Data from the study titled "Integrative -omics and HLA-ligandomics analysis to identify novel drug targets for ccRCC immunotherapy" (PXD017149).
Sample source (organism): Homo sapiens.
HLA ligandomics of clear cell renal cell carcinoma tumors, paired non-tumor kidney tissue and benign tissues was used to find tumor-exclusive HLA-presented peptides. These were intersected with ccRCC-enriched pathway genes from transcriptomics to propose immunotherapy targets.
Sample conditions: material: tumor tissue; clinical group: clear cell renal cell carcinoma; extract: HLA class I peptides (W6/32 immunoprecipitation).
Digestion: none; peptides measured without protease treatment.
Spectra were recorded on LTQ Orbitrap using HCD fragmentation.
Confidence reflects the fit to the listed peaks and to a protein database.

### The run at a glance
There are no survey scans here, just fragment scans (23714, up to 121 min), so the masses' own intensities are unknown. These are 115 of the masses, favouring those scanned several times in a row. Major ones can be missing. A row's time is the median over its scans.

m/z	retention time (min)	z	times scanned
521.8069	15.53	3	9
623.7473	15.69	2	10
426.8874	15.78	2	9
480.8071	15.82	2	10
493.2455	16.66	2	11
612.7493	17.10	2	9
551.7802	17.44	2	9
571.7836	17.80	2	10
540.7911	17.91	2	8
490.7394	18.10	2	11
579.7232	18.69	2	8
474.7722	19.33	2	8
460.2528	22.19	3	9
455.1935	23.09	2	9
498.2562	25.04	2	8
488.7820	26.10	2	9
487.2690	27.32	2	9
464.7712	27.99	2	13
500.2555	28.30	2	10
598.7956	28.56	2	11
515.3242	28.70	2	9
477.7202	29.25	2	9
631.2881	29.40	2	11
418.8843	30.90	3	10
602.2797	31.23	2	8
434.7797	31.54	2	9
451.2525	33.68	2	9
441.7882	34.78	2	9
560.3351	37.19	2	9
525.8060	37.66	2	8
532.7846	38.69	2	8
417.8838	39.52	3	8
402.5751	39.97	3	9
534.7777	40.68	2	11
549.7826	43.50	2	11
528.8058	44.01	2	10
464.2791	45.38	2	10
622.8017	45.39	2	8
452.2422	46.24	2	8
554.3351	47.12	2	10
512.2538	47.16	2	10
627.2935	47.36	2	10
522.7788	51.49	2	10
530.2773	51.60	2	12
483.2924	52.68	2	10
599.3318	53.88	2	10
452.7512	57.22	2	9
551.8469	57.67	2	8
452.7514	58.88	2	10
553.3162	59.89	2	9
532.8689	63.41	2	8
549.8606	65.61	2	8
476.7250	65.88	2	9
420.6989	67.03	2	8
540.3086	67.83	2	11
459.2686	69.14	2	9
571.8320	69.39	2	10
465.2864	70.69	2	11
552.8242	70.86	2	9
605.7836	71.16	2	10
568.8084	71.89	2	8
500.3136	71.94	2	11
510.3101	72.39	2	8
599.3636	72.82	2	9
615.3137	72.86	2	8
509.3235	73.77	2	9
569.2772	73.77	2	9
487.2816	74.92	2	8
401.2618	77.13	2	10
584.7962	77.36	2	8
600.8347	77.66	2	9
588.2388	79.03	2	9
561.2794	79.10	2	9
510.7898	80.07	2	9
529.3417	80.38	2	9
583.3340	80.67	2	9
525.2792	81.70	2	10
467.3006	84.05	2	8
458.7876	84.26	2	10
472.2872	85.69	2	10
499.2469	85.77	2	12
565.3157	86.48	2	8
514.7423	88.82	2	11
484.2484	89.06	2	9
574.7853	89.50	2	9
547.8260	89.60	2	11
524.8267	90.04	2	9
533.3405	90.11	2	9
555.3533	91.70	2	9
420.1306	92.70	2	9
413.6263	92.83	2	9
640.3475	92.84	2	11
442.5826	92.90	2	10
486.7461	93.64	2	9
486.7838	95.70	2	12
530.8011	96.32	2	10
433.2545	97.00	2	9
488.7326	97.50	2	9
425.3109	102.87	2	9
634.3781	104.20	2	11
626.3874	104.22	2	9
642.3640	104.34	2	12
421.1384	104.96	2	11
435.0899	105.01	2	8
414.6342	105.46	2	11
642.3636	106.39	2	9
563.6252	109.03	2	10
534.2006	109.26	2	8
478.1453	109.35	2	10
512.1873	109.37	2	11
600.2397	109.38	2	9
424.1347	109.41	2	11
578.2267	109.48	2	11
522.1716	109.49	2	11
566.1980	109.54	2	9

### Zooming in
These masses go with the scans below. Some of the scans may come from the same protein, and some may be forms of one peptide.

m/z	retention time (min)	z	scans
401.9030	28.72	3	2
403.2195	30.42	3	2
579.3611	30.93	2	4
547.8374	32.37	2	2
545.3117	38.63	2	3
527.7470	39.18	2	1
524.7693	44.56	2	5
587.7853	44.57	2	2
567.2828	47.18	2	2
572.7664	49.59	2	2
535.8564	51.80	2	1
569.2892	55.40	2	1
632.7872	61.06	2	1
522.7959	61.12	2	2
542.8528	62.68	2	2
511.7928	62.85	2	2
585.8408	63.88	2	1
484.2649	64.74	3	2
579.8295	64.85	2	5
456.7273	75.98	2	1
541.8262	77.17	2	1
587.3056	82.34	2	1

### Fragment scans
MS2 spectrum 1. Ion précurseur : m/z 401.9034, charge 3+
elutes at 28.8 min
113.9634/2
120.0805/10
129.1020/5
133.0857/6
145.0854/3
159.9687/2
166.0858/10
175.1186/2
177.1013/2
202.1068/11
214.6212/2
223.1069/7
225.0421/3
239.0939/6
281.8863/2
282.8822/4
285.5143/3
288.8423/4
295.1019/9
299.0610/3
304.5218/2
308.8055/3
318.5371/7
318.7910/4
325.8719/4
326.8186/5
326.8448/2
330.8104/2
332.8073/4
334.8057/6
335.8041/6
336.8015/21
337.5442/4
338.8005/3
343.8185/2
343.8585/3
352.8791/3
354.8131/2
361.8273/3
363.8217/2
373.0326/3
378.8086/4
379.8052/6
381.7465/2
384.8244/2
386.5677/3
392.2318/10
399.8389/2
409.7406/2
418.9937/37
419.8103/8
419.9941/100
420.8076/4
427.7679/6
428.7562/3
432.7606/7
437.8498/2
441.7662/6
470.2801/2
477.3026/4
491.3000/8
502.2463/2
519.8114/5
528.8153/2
Peak identities: 166.0858 = y1 +F, 223.1069 = y2 +G, 214.6212 = b3^2 +RRD, 392.2318 = b6^2 +VQK, 441.7662 = b7^2 +V, 491.3000 = b8^2 +V, 519.8114 = b9^2 +G, 432.7606 = b7-18^2, 120.0805 = Imm-F
Top hit: RRDVQKVVGF (99%)
Source protein: Protein transport protein Sec24C (SEC24C, P53992)

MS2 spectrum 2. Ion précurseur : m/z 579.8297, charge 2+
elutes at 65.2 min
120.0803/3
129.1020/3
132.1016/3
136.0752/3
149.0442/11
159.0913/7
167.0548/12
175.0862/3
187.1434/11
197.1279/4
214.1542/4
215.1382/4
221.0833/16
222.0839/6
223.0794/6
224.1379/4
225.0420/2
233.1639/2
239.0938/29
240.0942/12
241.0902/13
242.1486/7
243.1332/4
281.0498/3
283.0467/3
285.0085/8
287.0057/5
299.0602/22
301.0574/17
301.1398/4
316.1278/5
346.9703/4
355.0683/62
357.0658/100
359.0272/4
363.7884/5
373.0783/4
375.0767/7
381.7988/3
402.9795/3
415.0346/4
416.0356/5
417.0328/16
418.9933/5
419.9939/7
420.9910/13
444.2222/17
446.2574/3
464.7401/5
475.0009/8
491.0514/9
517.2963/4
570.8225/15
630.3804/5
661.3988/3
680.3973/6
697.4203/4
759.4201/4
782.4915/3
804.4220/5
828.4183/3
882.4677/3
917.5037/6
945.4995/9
Peak identities: 517.2963 = y6, 917.5037 = y9 +TLW, 242.1486 = b2 +QI, 224.1379 = b2-18, 882.4677 = b8-17, 214.1542 = a2, 570.8225 = precursor-18^2, 159.0913 = Imm-W
Top hit: QITLWGSLAAV (60%); else other (40%)
Source protein: Phosphoprotein associated with glycosphingolipid-enriched microdomains 1 (PAG1, Q9NWQ8), if the peptide is right

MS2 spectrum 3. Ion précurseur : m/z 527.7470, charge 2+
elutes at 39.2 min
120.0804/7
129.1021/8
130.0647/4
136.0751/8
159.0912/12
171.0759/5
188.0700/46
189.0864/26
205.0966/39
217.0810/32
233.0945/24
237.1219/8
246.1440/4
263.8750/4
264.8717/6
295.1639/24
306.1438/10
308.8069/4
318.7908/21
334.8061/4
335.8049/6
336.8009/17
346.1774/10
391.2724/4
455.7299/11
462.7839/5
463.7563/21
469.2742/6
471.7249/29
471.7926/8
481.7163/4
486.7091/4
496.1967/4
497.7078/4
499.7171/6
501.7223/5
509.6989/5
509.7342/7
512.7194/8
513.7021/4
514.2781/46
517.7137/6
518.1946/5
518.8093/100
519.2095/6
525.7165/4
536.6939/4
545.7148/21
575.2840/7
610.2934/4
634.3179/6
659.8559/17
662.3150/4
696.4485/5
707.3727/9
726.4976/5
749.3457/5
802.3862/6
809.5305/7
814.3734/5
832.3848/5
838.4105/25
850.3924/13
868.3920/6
Peak identities: 205.0966 = y1 +W, 306.1438 = y2 +T, 707.3727 = y6, 838.4105 = y7 +M, 217.0810 = b2 +SE, 575.2840 = b5 +MKV, 662.3150 = b6 +S, 749.3457 = b7 +S, 850.3924 = b8 +T, 832.3848 = b8-18, 189.0864 = a2, 634.3179 = a6, 159.0912 = Imm-W
Top hit: SEMKVSSTW (99%)
Source protein: Uncharacterized protein CXorf38 (CXorf38, Q8TB03)

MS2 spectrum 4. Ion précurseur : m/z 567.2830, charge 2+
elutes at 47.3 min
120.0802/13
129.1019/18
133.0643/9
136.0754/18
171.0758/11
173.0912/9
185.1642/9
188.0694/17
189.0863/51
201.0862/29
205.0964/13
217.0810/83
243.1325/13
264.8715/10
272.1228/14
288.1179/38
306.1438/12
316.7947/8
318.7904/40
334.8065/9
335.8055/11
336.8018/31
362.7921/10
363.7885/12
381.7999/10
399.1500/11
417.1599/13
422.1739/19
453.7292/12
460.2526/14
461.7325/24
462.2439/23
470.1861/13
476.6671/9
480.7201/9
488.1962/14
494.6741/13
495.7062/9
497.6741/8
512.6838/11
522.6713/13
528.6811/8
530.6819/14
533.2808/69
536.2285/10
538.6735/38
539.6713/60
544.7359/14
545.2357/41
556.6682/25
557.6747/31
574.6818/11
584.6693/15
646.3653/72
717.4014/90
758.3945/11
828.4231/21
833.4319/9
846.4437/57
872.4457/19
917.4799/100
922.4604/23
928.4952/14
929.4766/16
Peak identities: 205.0964 = y1 +W, 306.1438 = y2 +T, 462.2439 = y3 +R, 533.2808 = y4 +A, 646.3653 = y5 +L, 717.4014 = y6 +A, 846.4437 = y7 +E, 917.4799 = y8 +A, 217.0810 = b2 +SE, 288.1179 = b3 +A, 417.1599 = b4 +E, 488.1962 = b5 +A, 828.4231 = b8 +LAR, 399.1500 = b4-18, 470.1861 = b5-18, 189.0863 = a2, 173.0912 = int. EA-28, 201.0862 = int. EA, 272.1228 = int. AEA
Top hit: SEAEALARTW (99%)
Source protein: GTP-binding protein Di-Ras2 (DIRAS2, Q96HU8)

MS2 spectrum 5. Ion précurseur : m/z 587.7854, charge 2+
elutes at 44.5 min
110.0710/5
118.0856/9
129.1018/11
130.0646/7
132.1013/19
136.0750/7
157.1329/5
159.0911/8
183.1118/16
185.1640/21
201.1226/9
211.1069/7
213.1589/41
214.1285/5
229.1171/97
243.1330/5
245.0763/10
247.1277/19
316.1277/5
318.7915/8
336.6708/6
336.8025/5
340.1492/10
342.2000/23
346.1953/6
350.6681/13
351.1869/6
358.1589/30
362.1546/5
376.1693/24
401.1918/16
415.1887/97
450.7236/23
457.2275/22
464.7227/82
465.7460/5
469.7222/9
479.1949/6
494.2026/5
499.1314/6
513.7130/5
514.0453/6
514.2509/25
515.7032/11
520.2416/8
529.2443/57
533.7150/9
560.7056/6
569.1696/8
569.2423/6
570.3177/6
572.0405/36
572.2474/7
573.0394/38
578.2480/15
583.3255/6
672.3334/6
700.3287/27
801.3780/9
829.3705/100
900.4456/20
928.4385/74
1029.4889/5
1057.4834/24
Peak identities: 118.0856 = y1 +V, 247.1277 = y2 +E, 346.1953 = y3 +V, 214.1285 = b2 +GR, 351.1869 = b3 +H, 514.2509 = b4 +Y, 700.3287 = b5 +W, 350.6681 = b5^2, 829.3705 = b6 +E, 415.1887 = b6^2, 928.4385 = b7 +V, 464.7227 = b7^2, 1057.4834 = b8 +E, 529.2443 = b8^2, 229.1171 = y2-18, 457.2275 = y4-18, 520.2416 = b8-18^2, 672.3334 = a5, 801.3780 = a6, 900.4456 = a7, 1029.4889 = a8, 316.1277 = int. WE, 340.1492 = int. EVE-18, 358.1589 = int. EVE, 110.0710 = Imm-H, 136.0750 = Imm-Y, 159.0911 = Imm-W
Top hit: GRHYWEVEV (99%)
Source protein: Tripartite motif-containing protein 60 (TRIM60, Q495X7) (or a close relative)

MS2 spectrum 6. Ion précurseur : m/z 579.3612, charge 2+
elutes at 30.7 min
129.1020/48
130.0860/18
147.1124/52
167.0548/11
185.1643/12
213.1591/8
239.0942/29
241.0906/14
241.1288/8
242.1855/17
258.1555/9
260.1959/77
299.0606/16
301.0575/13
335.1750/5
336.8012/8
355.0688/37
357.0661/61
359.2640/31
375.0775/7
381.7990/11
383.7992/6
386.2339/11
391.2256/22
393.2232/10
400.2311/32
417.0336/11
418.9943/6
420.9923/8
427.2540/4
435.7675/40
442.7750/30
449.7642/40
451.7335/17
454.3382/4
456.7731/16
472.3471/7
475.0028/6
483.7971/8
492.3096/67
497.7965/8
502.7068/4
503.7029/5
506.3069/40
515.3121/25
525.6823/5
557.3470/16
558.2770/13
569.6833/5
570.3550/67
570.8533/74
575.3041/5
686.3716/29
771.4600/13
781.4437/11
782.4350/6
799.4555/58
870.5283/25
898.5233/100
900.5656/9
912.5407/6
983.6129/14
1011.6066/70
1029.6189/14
Peak identities: 147.1124 = y1 +K, 260.1959 = y2 +L, 359.2640 = y3 +V, 472.3471 = y4 +I, 900.5656 = y7 +WNK, 258.1555 = b2 +TR, 558.2770 = b4 +WN, 686.3716 = b5 +K, 799.4555 = b6 +I, 400.2311 = b6^2, 898.5233 = b7 +V, 449.7642 = b7^2, 1011.6066 = b8 +L, 506.3069 = b8^2, 129.1020 = y1-18, 130.0860 = y1-17, 242.1855 = y2-18, 454.3382 = y4-18, 241.1288 = b2-17, 335.1750 = b5-17^2, 781.4437 = b6-18, 782.4350 = b6-17, 391.2256 = b6-18^2, 497.7965 = b8-17^2, 771.4600 = a6, 870.5283 = a7, 983.6129 = a8, 570.3550 = precursor-18^2, 185.1643 = int. IV-28, 213.1591 = int. IV, 570.8533 = precursor-18^2 M+1
Top hit: TRWNKIVLK (99%)
Source protein: Ubiquitin-like protein 5 (UBL5, Q9BZL1)

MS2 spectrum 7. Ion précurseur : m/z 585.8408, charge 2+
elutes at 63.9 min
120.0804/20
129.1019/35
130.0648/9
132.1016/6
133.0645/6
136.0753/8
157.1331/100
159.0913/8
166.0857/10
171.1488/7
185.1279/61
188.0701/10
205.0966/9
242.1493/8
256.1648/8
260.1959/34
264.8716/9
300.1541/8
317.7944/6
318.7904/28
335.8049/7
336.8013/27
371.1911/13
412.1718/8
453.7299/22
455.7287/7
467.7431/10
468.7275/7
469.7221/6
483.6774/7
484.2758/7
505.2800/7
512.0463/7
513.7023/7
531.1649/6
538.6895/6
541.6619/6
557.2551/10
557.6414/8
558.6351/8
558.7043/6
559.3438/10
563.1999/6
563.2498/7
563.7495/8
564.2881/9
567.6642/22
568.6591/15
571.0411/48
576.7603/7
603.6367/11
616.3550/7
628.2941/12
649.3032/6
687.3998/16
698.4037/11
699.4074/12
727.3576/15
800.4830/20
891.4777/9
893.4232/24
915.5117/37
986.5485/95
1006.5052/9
Peak identities: 132.1016 = y1 +L, 260.1959 = y2 +K, 559.3438 = y5 +EAV, 687.3998 = y6 +Q, 800.4830 = y7 +L, 915.5117 = y8 +D, 986.5485 = y9 +A, 185.1279 = b2 +AL, 256.1648 = b3 +A, 371.1911 = b4 +D, 484.2758 = b5 +L, 157.1331 = a2, 242.1493 = int. LQ, 300.1541 = int. LAD
Top hit: ALADLQEAVKL (99%)
Source protein: Protein TANC1 (TANC1, Q9C0D5)

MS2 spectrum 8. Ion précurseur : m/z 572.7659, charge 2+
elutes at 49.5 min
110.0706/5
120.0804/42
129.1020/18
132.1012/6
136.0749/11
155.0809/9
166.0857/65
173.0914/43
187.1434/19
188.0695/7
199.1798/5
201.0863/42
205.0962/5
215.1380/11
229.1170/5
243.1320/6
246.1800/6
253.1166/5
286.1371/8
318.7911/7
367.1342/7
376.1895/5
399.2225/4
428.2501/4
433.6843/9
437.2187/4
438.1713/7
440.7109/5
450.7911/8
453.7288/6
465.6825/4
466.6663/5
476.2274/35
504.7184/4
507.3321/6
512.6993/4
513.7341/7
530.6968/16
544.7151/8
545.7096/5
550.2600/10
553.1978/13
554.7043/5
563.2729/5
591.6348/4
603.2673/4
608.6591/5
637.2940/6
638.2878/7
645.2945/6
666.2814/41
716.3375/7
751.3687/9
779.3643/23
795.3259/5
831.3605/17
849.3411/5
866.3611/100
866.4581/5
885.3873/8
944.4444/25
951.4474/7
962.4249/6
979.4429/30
Peak identities: 166.0857 = y1 +F, 645.2945 = y5, 716.3375 = y6 +A, 831.3605 = y7 +D, 944.4444 = y8 +I, 201.0863 = b2 +AE, 637.2940 = b6, 866.3611 = b8 +ND, 433.6843 = b8^2, 979.4429 = b9 +I, 376.1895 = y3-18, 849.3411 = b8-17, 962.4249 = b9-17, 173.0914 = a2, 951.4474 = a9, 215.1380 = int. EI-28, 229.1170 = int. ID, 243.1320 = int. EI, 367.1342 = int. HND, 438.1713 = int. DAHN, 110.0706 = Imm-H, 120.0804 = Imm-F
Top hit: AEIDAHNDIF (99%)
Source protein: Utrophin (UTRN, P46939)

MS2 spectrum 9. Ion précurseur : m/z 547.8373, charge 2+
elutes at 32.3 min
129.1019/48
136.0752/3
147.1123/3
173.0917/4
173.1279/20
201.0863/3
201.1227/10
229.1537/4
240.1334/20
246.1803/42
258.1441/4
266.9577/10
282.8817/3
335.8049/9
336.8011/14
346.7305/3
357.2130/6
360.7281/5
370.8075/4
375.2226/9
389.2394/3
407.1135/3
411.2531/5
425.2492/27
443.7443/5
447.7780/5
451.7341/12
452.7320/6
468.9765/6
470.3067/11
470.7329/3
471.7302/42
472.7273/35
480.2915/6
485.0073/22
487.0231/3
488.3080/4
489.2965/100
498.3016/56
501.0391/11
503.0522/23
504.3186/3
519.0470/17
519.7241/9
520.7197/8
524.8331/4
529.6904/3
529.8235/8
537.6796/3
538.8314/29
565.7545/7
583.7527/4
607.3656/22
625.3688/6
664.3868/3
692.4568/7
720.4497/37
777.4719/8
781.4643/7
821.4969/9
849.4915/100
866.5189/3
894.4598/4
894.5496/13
Peak identities: 246.1803 = y2 +KV, 375.2226 = y3 +E, 488.3080 = y4 +L, 625.3688 = y5 +H, 781.4643 = y6 +R, 894.5496 = y7 +L, 447.7780 = y7^2, 504.3186 = y8^2 +L, 201.1227 = b2 +SL, 470.3067 = b4 +LR, 607.3656 = b5 +H, 720.4497 = b6 +L, 360.7281 = b6^2, 849.4915 = b7 +E, 425.2492 = b7^2, 489.2965 = b8^2 +K, 229.1537 = y2-17, 357.2130 = y3-18, 480.2915 = b8-18^2, 173.1279 = a2, 692.4568 = a6, 821.4969 = a7, 538.8314 = precursor-18^2, 240.1334 = int. EK-18, 258.1441 = int. EK
Top hit: SLLRHLEKV (99%)
Source protein: Synaptopodin (SYNPO, Q8N3V7)

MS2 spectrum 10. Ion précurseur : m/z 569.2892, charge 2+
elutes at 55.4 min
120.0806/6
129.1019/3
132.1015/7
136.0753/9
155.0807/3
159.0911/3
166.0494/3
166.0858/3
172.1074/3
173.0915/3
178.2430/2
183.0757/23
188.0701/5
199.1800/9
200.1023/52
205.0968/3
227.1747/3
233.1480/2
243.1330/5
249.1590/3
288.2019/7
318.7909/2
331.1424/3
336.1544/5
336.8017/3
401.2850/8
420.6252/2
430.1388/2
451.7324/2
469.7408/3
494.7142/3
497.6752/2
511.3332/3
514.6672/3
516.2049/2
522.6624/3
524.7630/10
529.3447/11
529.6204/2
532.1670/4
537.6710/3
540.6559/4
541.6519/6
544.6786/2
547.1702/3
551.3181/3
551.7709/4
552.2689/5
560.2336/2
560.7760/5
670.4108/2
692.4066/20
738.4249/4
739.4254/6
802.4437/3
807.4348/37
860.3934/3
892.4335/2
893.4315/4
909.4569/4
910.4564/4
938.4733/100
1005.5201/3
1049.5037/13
Peak identities: 132.1015 = y1 +L, 288.2019 = y2 +R, 401.2850 = y3 +L, 529.3447 = y4 +Q, 692.4066 = y5 +Y, 807.4348 = y6 +D, 938.4733 = y7 +M, 469.7408 = y7^2, 200.1023 = b2 +AQ, 331.1424 = b3 +M, 511.3332 = y4-18, 1049.5037 = y8-17, 524.7630 = y8-18^2, 183.0757 = b2-17, 172.1074 = a2, 560.7760 = precursor-17^2, 136.0753 = Imm-Y
Top hit: AQMDYQLRL (99%)
Source protein: MPN domain-containing protein (MPND, Q8N594)

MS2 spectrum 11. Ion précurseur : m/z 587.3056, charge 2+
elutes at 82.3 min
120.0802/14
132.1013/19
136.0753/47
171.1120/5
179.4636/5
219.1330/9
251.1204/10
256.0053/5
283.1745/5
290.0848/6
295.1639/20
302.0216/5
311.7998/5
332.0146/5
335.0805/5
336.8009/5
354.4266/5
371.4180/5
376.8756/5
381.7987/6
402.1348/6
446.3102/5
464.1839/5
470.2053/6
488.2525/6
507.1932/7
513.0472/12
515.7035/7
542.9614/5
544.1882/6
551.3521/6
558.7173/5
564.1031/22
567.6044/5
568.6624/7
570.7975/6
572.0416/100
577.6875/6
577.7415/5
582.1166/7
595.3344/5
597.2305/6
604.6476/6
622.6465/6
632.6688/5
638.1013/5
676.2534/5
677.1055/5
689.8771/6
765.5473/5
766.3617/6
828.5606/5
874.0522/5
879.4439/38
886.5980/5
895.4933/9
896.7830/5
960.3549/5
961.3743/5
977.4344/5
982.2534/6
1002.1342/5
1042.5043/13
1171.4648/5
Peak identities: 132.1013 = y1 +L, 295.1639 = y2 +Y, 895.4933 = y7, 766.3617 = b6, 879.4439 = b7 +L, 1042.5043 = b8 +Y, 251.1204 = a2, 488.2525 = int. MLKD, 120.0802 = Imm-F, 136.0753 = Imm-Y
Top hit: FMLKDMLYL (75%); else other (25%)
Source protein: Tigger transposable element-derived protein 5 (TIGD5, Q53EQ6), if the peptide is right

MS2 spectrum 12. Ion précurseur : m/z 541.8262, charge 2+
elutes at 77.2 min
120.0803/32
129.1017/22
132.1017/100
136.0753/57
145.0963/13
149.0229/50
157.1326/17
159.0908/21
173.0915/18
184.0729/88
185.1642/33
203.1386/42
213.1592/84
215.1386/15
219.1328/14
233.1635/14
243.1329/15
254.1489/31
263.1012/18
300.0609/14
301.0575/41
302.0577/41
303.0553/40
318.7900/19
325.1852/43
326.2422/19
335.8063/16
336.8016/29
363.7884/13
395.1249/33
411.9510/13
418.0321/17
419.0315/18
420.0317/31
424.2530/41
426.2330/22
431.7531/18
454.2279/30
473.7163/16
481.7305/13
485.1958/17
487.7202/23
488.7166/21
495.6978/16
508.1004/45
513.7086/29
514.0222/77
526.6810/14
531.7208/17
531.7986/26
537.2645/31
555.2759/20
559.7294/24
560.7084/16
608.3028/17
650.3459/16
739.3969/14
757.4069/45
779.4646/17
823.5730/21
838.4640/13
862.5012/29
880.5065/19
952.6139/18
Peak identities: 132.1017 = y1 +I, 203.1386 = y2 +A, 757.4069 = y8, 213.1592 = b2 +VL, 326.2422 = b3 +L, 779.4646 = b8, 880.5065 = b9 +T, 739.3969 = y8-18, 862.5012 = b9-18, 185.1642 = a2, 454.2279 = int. PEGGI, 555.2759 = int. PEGGIT
Top hit: VLLPEGGITAI (99%)
Source protein: Probable RNA-binding protein 19 (RBM19, Q9Y4C8)

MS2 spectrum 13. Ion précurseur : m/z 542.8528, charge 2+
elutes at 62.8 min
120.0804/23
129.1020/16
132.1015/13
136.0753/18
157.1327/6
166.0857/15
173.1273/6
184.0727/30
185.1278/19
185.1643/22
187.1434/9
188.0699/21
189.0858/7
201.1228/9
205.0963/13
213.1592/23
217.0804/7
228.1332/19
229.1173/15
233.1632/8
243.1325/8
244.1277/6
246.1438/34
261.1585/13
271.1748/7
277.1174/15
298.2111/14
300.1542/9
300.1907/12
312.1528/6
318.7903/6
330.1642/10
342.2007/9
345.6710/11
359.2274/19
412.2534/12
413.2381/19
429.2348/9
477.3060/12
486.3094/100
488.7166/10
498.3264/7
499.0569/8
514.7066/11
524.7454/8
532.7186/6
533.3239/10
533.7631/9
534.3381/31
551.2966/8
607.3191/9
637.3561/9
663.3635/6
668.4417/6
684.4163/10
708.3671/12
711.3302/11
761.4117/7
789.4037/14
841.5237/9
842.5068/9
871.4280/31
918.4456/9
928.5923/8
Peak identities: nothing assigned
Top hit: unknown

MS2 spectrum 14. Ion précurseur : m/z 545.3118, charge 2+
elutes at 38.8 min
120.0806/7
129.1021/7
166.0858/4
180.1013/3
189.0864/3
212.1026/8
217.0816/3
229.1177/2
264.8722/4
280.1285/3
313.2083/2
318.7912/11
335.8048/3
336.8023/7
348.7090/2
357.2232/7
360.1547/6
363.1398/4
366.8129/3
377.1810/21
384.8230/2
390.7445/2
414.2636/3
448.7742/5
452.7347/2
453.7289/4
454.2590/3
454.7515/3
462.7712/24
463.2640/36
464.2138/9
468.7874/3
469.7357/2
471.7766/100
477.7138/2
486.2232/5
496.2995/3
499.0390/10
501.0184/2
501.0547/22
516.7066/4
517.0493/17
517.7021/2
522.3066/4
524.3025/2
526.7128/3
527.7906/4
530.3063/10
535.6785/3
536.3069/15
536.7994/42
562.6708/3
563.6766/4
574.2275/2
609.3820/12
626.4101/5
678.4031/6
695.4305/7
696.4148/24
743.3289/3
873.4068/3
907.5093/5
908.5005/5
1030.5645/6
Peak identities: 166.0858 = y1 +F, 280.1285 = y2 +N, 377.1810 = y3 +P, 464.2138 = y4 +S, 313.2083 = b2 +RR, 626.4101 = b5 +SII, 357.2232 = b6^2 +S, 462.7712 = b8^2 +PN, 360.1547 = y3-17, 496.2995 = b4-17, 609.3820 = b5-17, 695.4305 = b6-18, 696.4148 = b6-17, 348.7090 = b6-17^2, 907.5093 = b8-17, 454.2590 = b8-17^2, 536.3069 = precursor-18^2, 536.7994 = precursor-17^2, 120.0806 = Imm-F
Top hit: RRSIISPNF (99%)
Source protein: Dual specificity protein phosphatase 1 (DUSP1, P28562) (or a close relative)

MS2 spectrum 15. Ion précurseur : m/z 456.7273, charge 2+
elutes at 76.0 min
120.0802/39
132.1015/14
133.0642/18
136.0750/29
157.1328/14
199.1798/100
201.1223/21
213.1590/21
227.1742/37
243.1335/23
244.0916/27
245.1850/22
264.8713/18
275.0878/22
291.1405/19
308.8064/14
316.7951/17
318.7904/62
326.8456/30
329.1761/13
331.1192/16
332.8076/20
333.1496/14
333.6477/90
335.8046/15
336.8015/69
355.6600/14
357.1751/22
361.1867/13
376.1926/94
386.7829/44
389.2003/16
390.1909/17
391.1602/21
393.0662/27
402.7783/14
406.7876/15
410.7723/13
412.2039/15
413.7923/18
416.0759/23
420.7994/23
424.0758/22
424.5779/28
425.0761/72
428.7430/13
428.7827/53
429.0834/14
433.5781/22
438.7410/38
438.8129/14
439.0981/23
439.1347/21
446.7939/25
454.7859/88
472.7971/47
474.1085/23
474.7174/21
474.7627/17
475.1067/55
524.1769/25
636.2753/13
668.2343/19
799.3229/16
Peak identities: nothing assigned
Top hit: unknown

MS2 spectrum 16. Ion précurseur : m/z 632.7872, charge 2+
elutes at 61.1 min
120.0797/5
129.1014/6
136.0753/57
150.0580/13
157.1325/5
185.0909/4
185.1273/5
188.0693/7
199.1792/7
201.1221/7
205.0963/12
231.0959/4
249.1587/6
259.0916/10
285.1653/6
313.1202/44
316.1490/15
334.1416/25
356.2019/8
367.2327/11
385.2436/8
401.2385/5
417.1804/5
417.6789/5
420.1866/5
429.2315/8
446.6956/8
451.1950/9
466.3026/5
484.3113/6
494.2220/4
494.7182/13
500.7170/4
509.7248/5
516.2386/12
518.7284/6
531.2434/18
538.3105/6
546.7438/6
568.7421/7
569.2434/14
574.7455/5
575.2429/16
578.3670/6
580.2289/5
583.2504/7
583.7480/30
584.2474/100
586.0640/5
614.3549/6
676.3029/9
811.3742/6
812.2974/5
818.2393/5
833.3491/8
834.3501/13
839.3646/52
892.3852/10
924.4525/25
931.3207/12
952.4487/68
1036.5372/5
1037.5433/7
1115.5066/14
Peak identities: 150.0580 = y1 +M, 313.1202 = y2 +Y, 676.3029 = b6, 839.3646 = b7 +Y, 420.1866 = b7^2, 952.4487 = b8 +I, 1115.5066 = b9 +Y, 811.3742 = a7, 924.4525 = a8, 120.0797 = Imm-F, 136.0753 = Imm-Y
Top hit: GRFDEAYIYM (90%)
Source protein: Tetratricopeptide repeat protein 19, mitochondrial (TTC19, Q6DKK2)

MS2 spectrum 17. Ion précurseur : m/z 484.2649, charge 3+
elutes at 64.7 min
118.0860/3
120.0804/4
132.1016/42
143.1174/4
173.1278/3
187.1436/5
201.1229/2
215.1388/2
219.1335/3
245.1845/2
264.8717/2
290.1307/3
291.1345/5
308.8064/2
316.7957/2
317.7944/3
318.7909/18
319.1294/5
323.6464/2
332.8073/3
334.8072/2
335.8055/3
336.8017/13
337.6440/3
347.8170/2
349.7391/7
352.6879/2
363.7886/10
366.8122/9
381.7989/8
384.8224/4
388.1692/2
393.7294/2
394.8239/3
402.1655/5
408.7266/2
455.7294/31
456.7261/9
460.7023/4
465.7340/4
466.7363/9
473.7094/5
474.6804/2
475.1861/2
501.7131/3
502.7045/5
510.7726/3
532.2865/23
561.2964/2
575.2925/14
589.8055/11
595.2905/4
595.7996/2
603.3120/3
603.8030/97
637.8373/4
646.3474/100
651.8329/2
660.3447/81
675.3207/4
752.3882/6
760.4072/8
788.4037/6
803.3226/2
Peak identities: 132.1016 = y1 +L, 245.1845 = y2 +L, 532.2865 = b4, 660.3447 = b5 +Q, 408.7266 = b6^2 +R, 510.7726 = b8^2 +FG, 575.2925 = b9^2 +E, 603.8030 = b10^2 +G, 595.2905 = b10-17^2, 651.8329 = b11-17^2, 120.0804 = Imm-F
Top hit: RLFDQRFGEGLL (99%)
Source protein: Heat shock protein beta-6 (HSPB6, O14558)

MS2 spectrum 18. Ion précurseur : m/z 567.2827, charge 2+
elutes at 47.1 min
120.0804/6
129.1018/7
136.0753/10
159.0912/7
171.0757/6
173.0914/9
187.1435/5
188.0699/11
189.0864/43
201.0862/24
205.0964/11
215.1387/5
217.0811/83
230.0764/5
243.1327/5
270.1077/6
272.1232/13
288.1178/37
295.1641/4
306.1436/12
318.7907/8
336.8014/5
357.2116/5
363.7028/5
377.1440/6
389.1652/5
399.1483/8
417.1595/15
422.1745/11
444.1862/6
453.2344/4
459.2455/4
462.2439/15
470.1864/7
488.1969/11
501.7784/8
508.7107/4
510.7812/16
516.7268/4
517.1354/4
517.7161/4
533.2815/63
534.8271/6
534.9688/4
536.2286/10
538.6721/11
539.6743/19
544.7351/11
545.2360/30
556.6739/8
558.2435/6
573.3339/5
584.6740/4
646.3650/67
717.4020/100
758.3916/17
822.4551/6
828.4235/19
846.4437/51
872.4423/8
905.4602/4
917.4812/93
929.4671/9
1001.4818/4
Same precursor as scan 4 and at about the same time. The peaks in common include scan 4's y1, y2, y3, y4, y5, y6, y7 and y8.
Peak identities: 205.0964 = y1 +W, 306.1436 = y2 +T, 462.2439 = y3 +R, 533.2815 = y4 +A, 646.3650 = y5 +L, 717.4020 = y6 +A, 846.4437 = y7 +E, 917.4812 = y8 +A, 459.2455 = y8^2, 217.0811 = b2 +SE, 288.1178 = b3 +A, 417.1595 = b4 +E, 488.1969 = b5 +A, 828.4235 = b8 +LAR, 929.4671 = b9 +T, 270.1077 = b3-18, 399.1483 = b4-18, 470.1864 = b5-18, 189.0864 = a2, 389.1652 = a4, 173.0914 = int. EA-28, 201.0862 = int. EA, 272.1232 = int. AEA, 159.0912 = Imm-W
Top hit: SEAEALARTW (99%)
Source protein: GTP-binding protein Di-Ras2 (DIRAS2, Q96HU8)

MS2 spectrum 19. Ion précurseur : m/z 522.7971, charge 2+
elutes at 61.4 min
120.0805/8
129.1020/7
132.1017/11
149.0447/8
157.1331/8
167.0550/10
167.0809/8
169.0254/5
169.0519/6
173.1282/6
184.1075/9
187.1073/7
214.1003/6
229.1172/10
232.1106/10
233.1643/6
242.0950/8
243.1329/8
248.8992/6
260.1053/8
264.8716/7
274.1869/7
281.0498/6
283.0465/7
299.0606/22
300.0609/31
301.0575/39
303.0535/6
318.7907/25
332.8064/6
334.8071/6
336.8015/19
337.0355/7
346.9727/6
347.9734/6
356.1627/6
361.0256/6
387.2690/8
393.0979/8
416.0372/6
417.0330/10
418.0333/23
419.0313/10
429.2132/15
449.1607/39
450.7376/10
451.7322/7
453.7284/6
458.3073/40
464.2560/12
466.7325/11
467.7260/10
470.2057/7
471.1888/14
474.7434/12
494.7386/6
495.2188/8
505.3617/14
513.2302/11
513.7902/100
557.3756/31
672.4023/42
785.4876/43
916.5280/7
Peak identities: 274.1869 = y2 +RV, 387.2690 = y3 +I, 458.3073 = y4 +A, 557.3756 = y5 +V, 672.4023 = y6 +D, 785.4876 = y7 +L, 916.5280 = y8 +M, 260.1053 = b2 +QM, 464.2560 = b8^2, 242.0950 = b2-18, 356.1627 = b3-17, 470.2057 = b4-18, 471.1888 = b4-17, 232.1106 = a2, 513.7902 = precursor-18^2
Top hit: QMLDVAIRV (99%)
Source protein: AP-3 complex subunit delta-1 (AP3D1, O14617)

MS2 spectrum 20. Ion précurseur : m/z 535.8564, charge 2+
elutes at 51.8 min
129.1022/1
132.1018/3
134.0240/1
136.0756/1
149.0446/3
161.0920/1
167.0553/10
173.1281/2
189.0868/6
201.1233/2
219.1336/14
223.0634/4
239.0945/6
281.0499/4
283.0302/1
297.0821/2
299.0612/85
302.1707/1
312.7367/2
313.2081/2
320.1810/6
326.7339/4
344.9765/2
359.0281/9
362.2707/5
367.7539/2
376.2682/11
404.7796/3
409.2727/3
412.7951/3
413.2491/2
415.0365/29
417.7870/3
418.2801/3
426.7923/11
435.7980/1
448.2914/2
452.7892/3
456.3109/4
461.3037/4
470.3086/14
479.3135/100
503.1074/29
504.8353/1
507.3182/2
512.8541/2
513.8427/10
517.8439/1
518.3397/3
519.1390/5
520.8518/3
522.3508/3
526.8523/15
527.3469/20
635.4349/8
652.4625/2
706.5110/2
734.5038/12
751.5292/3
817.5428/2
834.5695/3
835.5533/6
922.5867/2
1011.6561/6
Peak identities: 132.1018 = y1 +L, 219.1336 = y2 +S, 320.1810 = y3 +T, 313.2081 = b2 +RR, 652.4625 = b5 +LLL, 326.7339 = b5^2, 751.5292 = b6 +V, 376.2682 = b6^2, 426.7923 = b7^2 +T, 470.3086 = b8^2 +S, 201.1233 = y2-18, 302.1707 = y3-18, 522.3508 = b4-17, 635.4349 = b5-17, 734.5038 = b6-17, 367.7539 = b6-17^2, 834.5695 = b7-18, 835.5533 = b7-17, 417.7870 = b7-18^2, 418.2801 = b7-17^2, 922.5867 = b8-17, 461.3037 = b8-18^2, 526.8523 = precursor-18^2, 527.3469 = precursor-17^2
Top hit: RRLLLVTSL (99%)
Source protein: Proline-rich acidic protein 1 (PRAP1, Q96NZ9)

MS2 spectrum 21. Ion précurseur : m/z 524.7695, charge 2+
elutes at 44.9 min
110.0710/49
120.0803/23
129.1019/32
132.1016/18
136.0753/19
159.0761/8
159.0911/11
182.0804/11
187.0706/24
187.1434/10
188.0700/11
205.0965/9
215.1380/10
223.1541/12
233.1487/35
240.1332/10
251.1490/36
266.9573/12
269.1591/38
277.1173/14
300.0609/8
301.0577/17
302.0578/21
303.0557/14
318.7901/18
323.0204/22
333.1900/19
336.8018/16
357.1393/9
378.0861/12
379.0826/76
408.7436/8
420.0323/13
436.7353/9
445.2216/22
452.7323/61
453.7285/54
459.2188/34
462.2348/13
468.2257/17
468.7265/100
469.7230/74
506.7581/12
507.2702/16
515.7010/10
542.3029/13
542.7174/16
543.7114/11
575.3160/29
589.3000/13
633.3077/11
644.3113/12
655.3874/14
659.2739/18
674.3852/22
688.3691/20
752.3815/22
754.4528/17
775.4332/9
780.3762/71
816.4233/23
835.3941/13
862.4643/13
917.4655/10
Peak identities: 205.0965 = y1 +W, 333.1900 = y2 +K, 462.2348 = y3 +E, 575.3160 = y4 +I, 674.3852 = y5 +V, 775.4332 = y6 +T, 862.4643 = y7 +S, 187.0706 = b2 +AD, 357.1393 = b4-18, 159.0761 = a2, 159.0911 = Imm-W
Top hit: ADSTVIEKW (90%)
Source protein: Utrophin (UTRN, P46939)

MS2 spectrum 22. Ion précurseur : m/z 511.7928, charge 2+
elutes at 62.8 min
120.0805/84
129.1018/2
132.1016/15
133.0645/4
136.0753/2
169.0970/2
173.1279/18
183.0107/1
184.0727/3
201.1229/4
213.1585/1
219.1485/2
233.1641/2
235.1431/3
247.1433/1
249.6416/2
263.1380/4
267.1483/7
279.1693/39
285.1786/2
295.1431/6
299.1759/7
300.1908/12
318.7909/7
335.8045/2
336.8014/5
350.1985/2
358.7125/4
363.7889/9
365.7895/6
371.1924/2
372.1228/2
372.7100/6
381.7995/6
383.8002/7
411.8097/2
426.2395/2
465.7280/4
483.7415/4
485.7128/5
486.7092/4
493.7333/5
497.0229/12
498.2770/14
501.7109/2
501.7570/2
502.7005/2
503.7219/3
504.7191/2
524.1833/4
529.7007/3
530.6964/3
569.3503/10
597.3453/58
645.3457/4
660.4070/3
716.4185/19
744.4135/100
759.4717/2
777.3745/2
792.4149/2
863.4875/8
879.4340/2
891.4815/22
Peak identities: 132.1016 = y1 +L, 279.1693 = y2 +F, 426.2395 = y3 +F, 498.2770 = b5, 249.6416 = b5^2, 597.3453 = b6 +V, 299.1759 = b6^2, 744.4135 = b7 +F, 372.7100 = b7^2, 891.4815 = b8 +F, 569.3503 = a6, 716.4185 = a7, 863.4875 = a8, 219.1485 = int. VF-28, 247.1433 = int. VF, 267.1483 = int. FF-28, 295.1431 = int. FF, 120.0805 = Imm-F
Top hit: ARAAQVFFL (99%)
Source protein: Dual specificity protein phosphatase 1 (DUSP1, P28562)

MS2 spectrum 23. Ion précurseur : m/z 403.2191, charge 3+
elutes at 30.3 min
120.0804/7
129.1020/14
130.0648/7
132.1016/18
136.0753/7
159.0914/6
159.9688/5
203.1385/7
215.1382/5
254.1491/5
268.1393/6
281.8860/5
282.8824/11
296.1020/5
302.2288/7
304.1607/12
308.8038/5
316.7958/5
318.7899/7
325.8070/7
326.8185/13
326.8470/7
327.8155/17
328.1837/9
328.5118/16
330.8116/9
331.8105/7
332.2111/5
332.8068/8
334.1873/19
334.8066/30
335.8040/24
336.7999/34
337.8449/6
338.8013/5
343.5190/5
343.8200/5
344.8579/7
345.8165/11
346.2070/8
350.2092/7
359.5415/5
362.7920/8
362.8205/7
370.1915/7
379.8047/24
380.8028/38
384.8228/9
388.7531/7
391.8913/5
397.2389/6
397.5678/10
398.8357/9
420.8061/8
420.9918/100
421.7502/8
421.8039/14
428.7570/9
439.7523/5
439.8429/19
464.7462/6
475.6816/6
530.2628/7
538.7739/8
Peak identities: 132.1016 = y1 +L, 538.7739 = b8^2, 268.1393 = b2-17, 464.7462 = b7-17^2, 530.2628 = b8-17^2, 159.0914 = Imm-W
Top hit: QRMKSKWML (60%); else other (40%)
Source protein: Cytoplasmic 60S subunit biogenesis factor ZNF622 (ZNF622, Q969S3), if the peptide is right

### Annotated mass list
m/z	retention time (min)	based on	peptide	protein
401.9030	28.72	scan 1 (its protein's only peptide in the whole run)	RRDVQKVVGF	SEC24C (rests on one peptide)
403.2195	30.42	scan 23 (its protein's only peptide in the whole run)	QRMKSKWML (uncertain)	ZNF622, if the peptide is right (rests on one peptide)
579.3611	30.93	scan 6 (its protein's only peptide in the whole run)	TRWNKIVLK	UBL5 (rests on one peptide)
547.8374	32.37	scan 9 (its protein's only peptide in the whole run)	SLLRHLEKV	SYNPO (rests on one peptide)
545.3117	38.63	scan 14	RRSIISPNF	DUSP1 (or a close relative)
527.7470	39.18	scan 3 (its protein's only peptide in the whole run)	SEMKVSSTW	CXorf38 (rests on one peptide)
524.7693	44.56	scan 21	ADSTVIEKW	UTRN
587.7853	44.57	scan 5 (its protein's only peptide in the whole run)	GRHYWEVEV	TRIM60 (or a close relative) (rests on one peptide)
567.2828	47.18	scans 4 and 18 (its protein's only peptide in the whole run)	SEAEALARTW	DIRAS2 (rests on one peptide)
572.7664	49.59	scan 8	AEIDAHNDIF	UTRN
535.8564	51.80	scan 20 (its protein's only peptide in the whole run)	RRLLLVTSL	PRAP1 (rests on one peptide)
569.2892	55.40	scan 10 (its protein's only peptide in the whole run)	AQMDYQLRL	MPND (rests on one peptide)
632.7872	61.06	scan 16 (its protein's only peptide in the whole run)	GRFDEAYIYM	TTC19 (rests on one peptide)
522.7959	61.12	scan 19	QMLDVAIRV	AP3D1
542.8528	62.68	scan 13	unlabelled	-
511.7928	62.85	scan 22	ARAAQVFFL	DUSP1
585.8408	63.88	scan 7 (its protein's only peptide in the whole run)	ALADLQEAVKL	TANC1 (rests on one peptide)
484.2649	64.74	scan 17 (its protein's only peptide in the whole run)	RLFDQRFGEGLL	HSPB6 (rests on one peptide)
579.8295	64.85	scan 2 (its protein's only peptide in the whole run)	QITLWGSLAAV (uncertain)	PAG1, if the peptide is right (rests on one peptide)
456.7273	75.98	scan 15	unlabelled	-
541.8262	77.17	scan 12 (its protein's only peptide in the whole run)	VLLPEGGITAI	RBM19 (rests on one peptide)
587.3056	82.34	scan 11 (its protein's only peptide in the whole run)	FMLKDMLYL (uncertain)	TIGD5, if the peptide is right (rests on one peptide)

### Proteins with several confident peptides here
- Scans 8 and 21: 2 peptides of Utrophin (UTRN, P46939). These scans cover residues 1023-1031 and 2497-2506 of its 3433 residues.
- Scans 14 and 22: 2 peptides of Dual specificity protein phosphatase 1 (DUSP1, P28562). These scans cover residues 113-121 and 291-299 of its 367 residues. 1 of the peptides could also come from a close relative.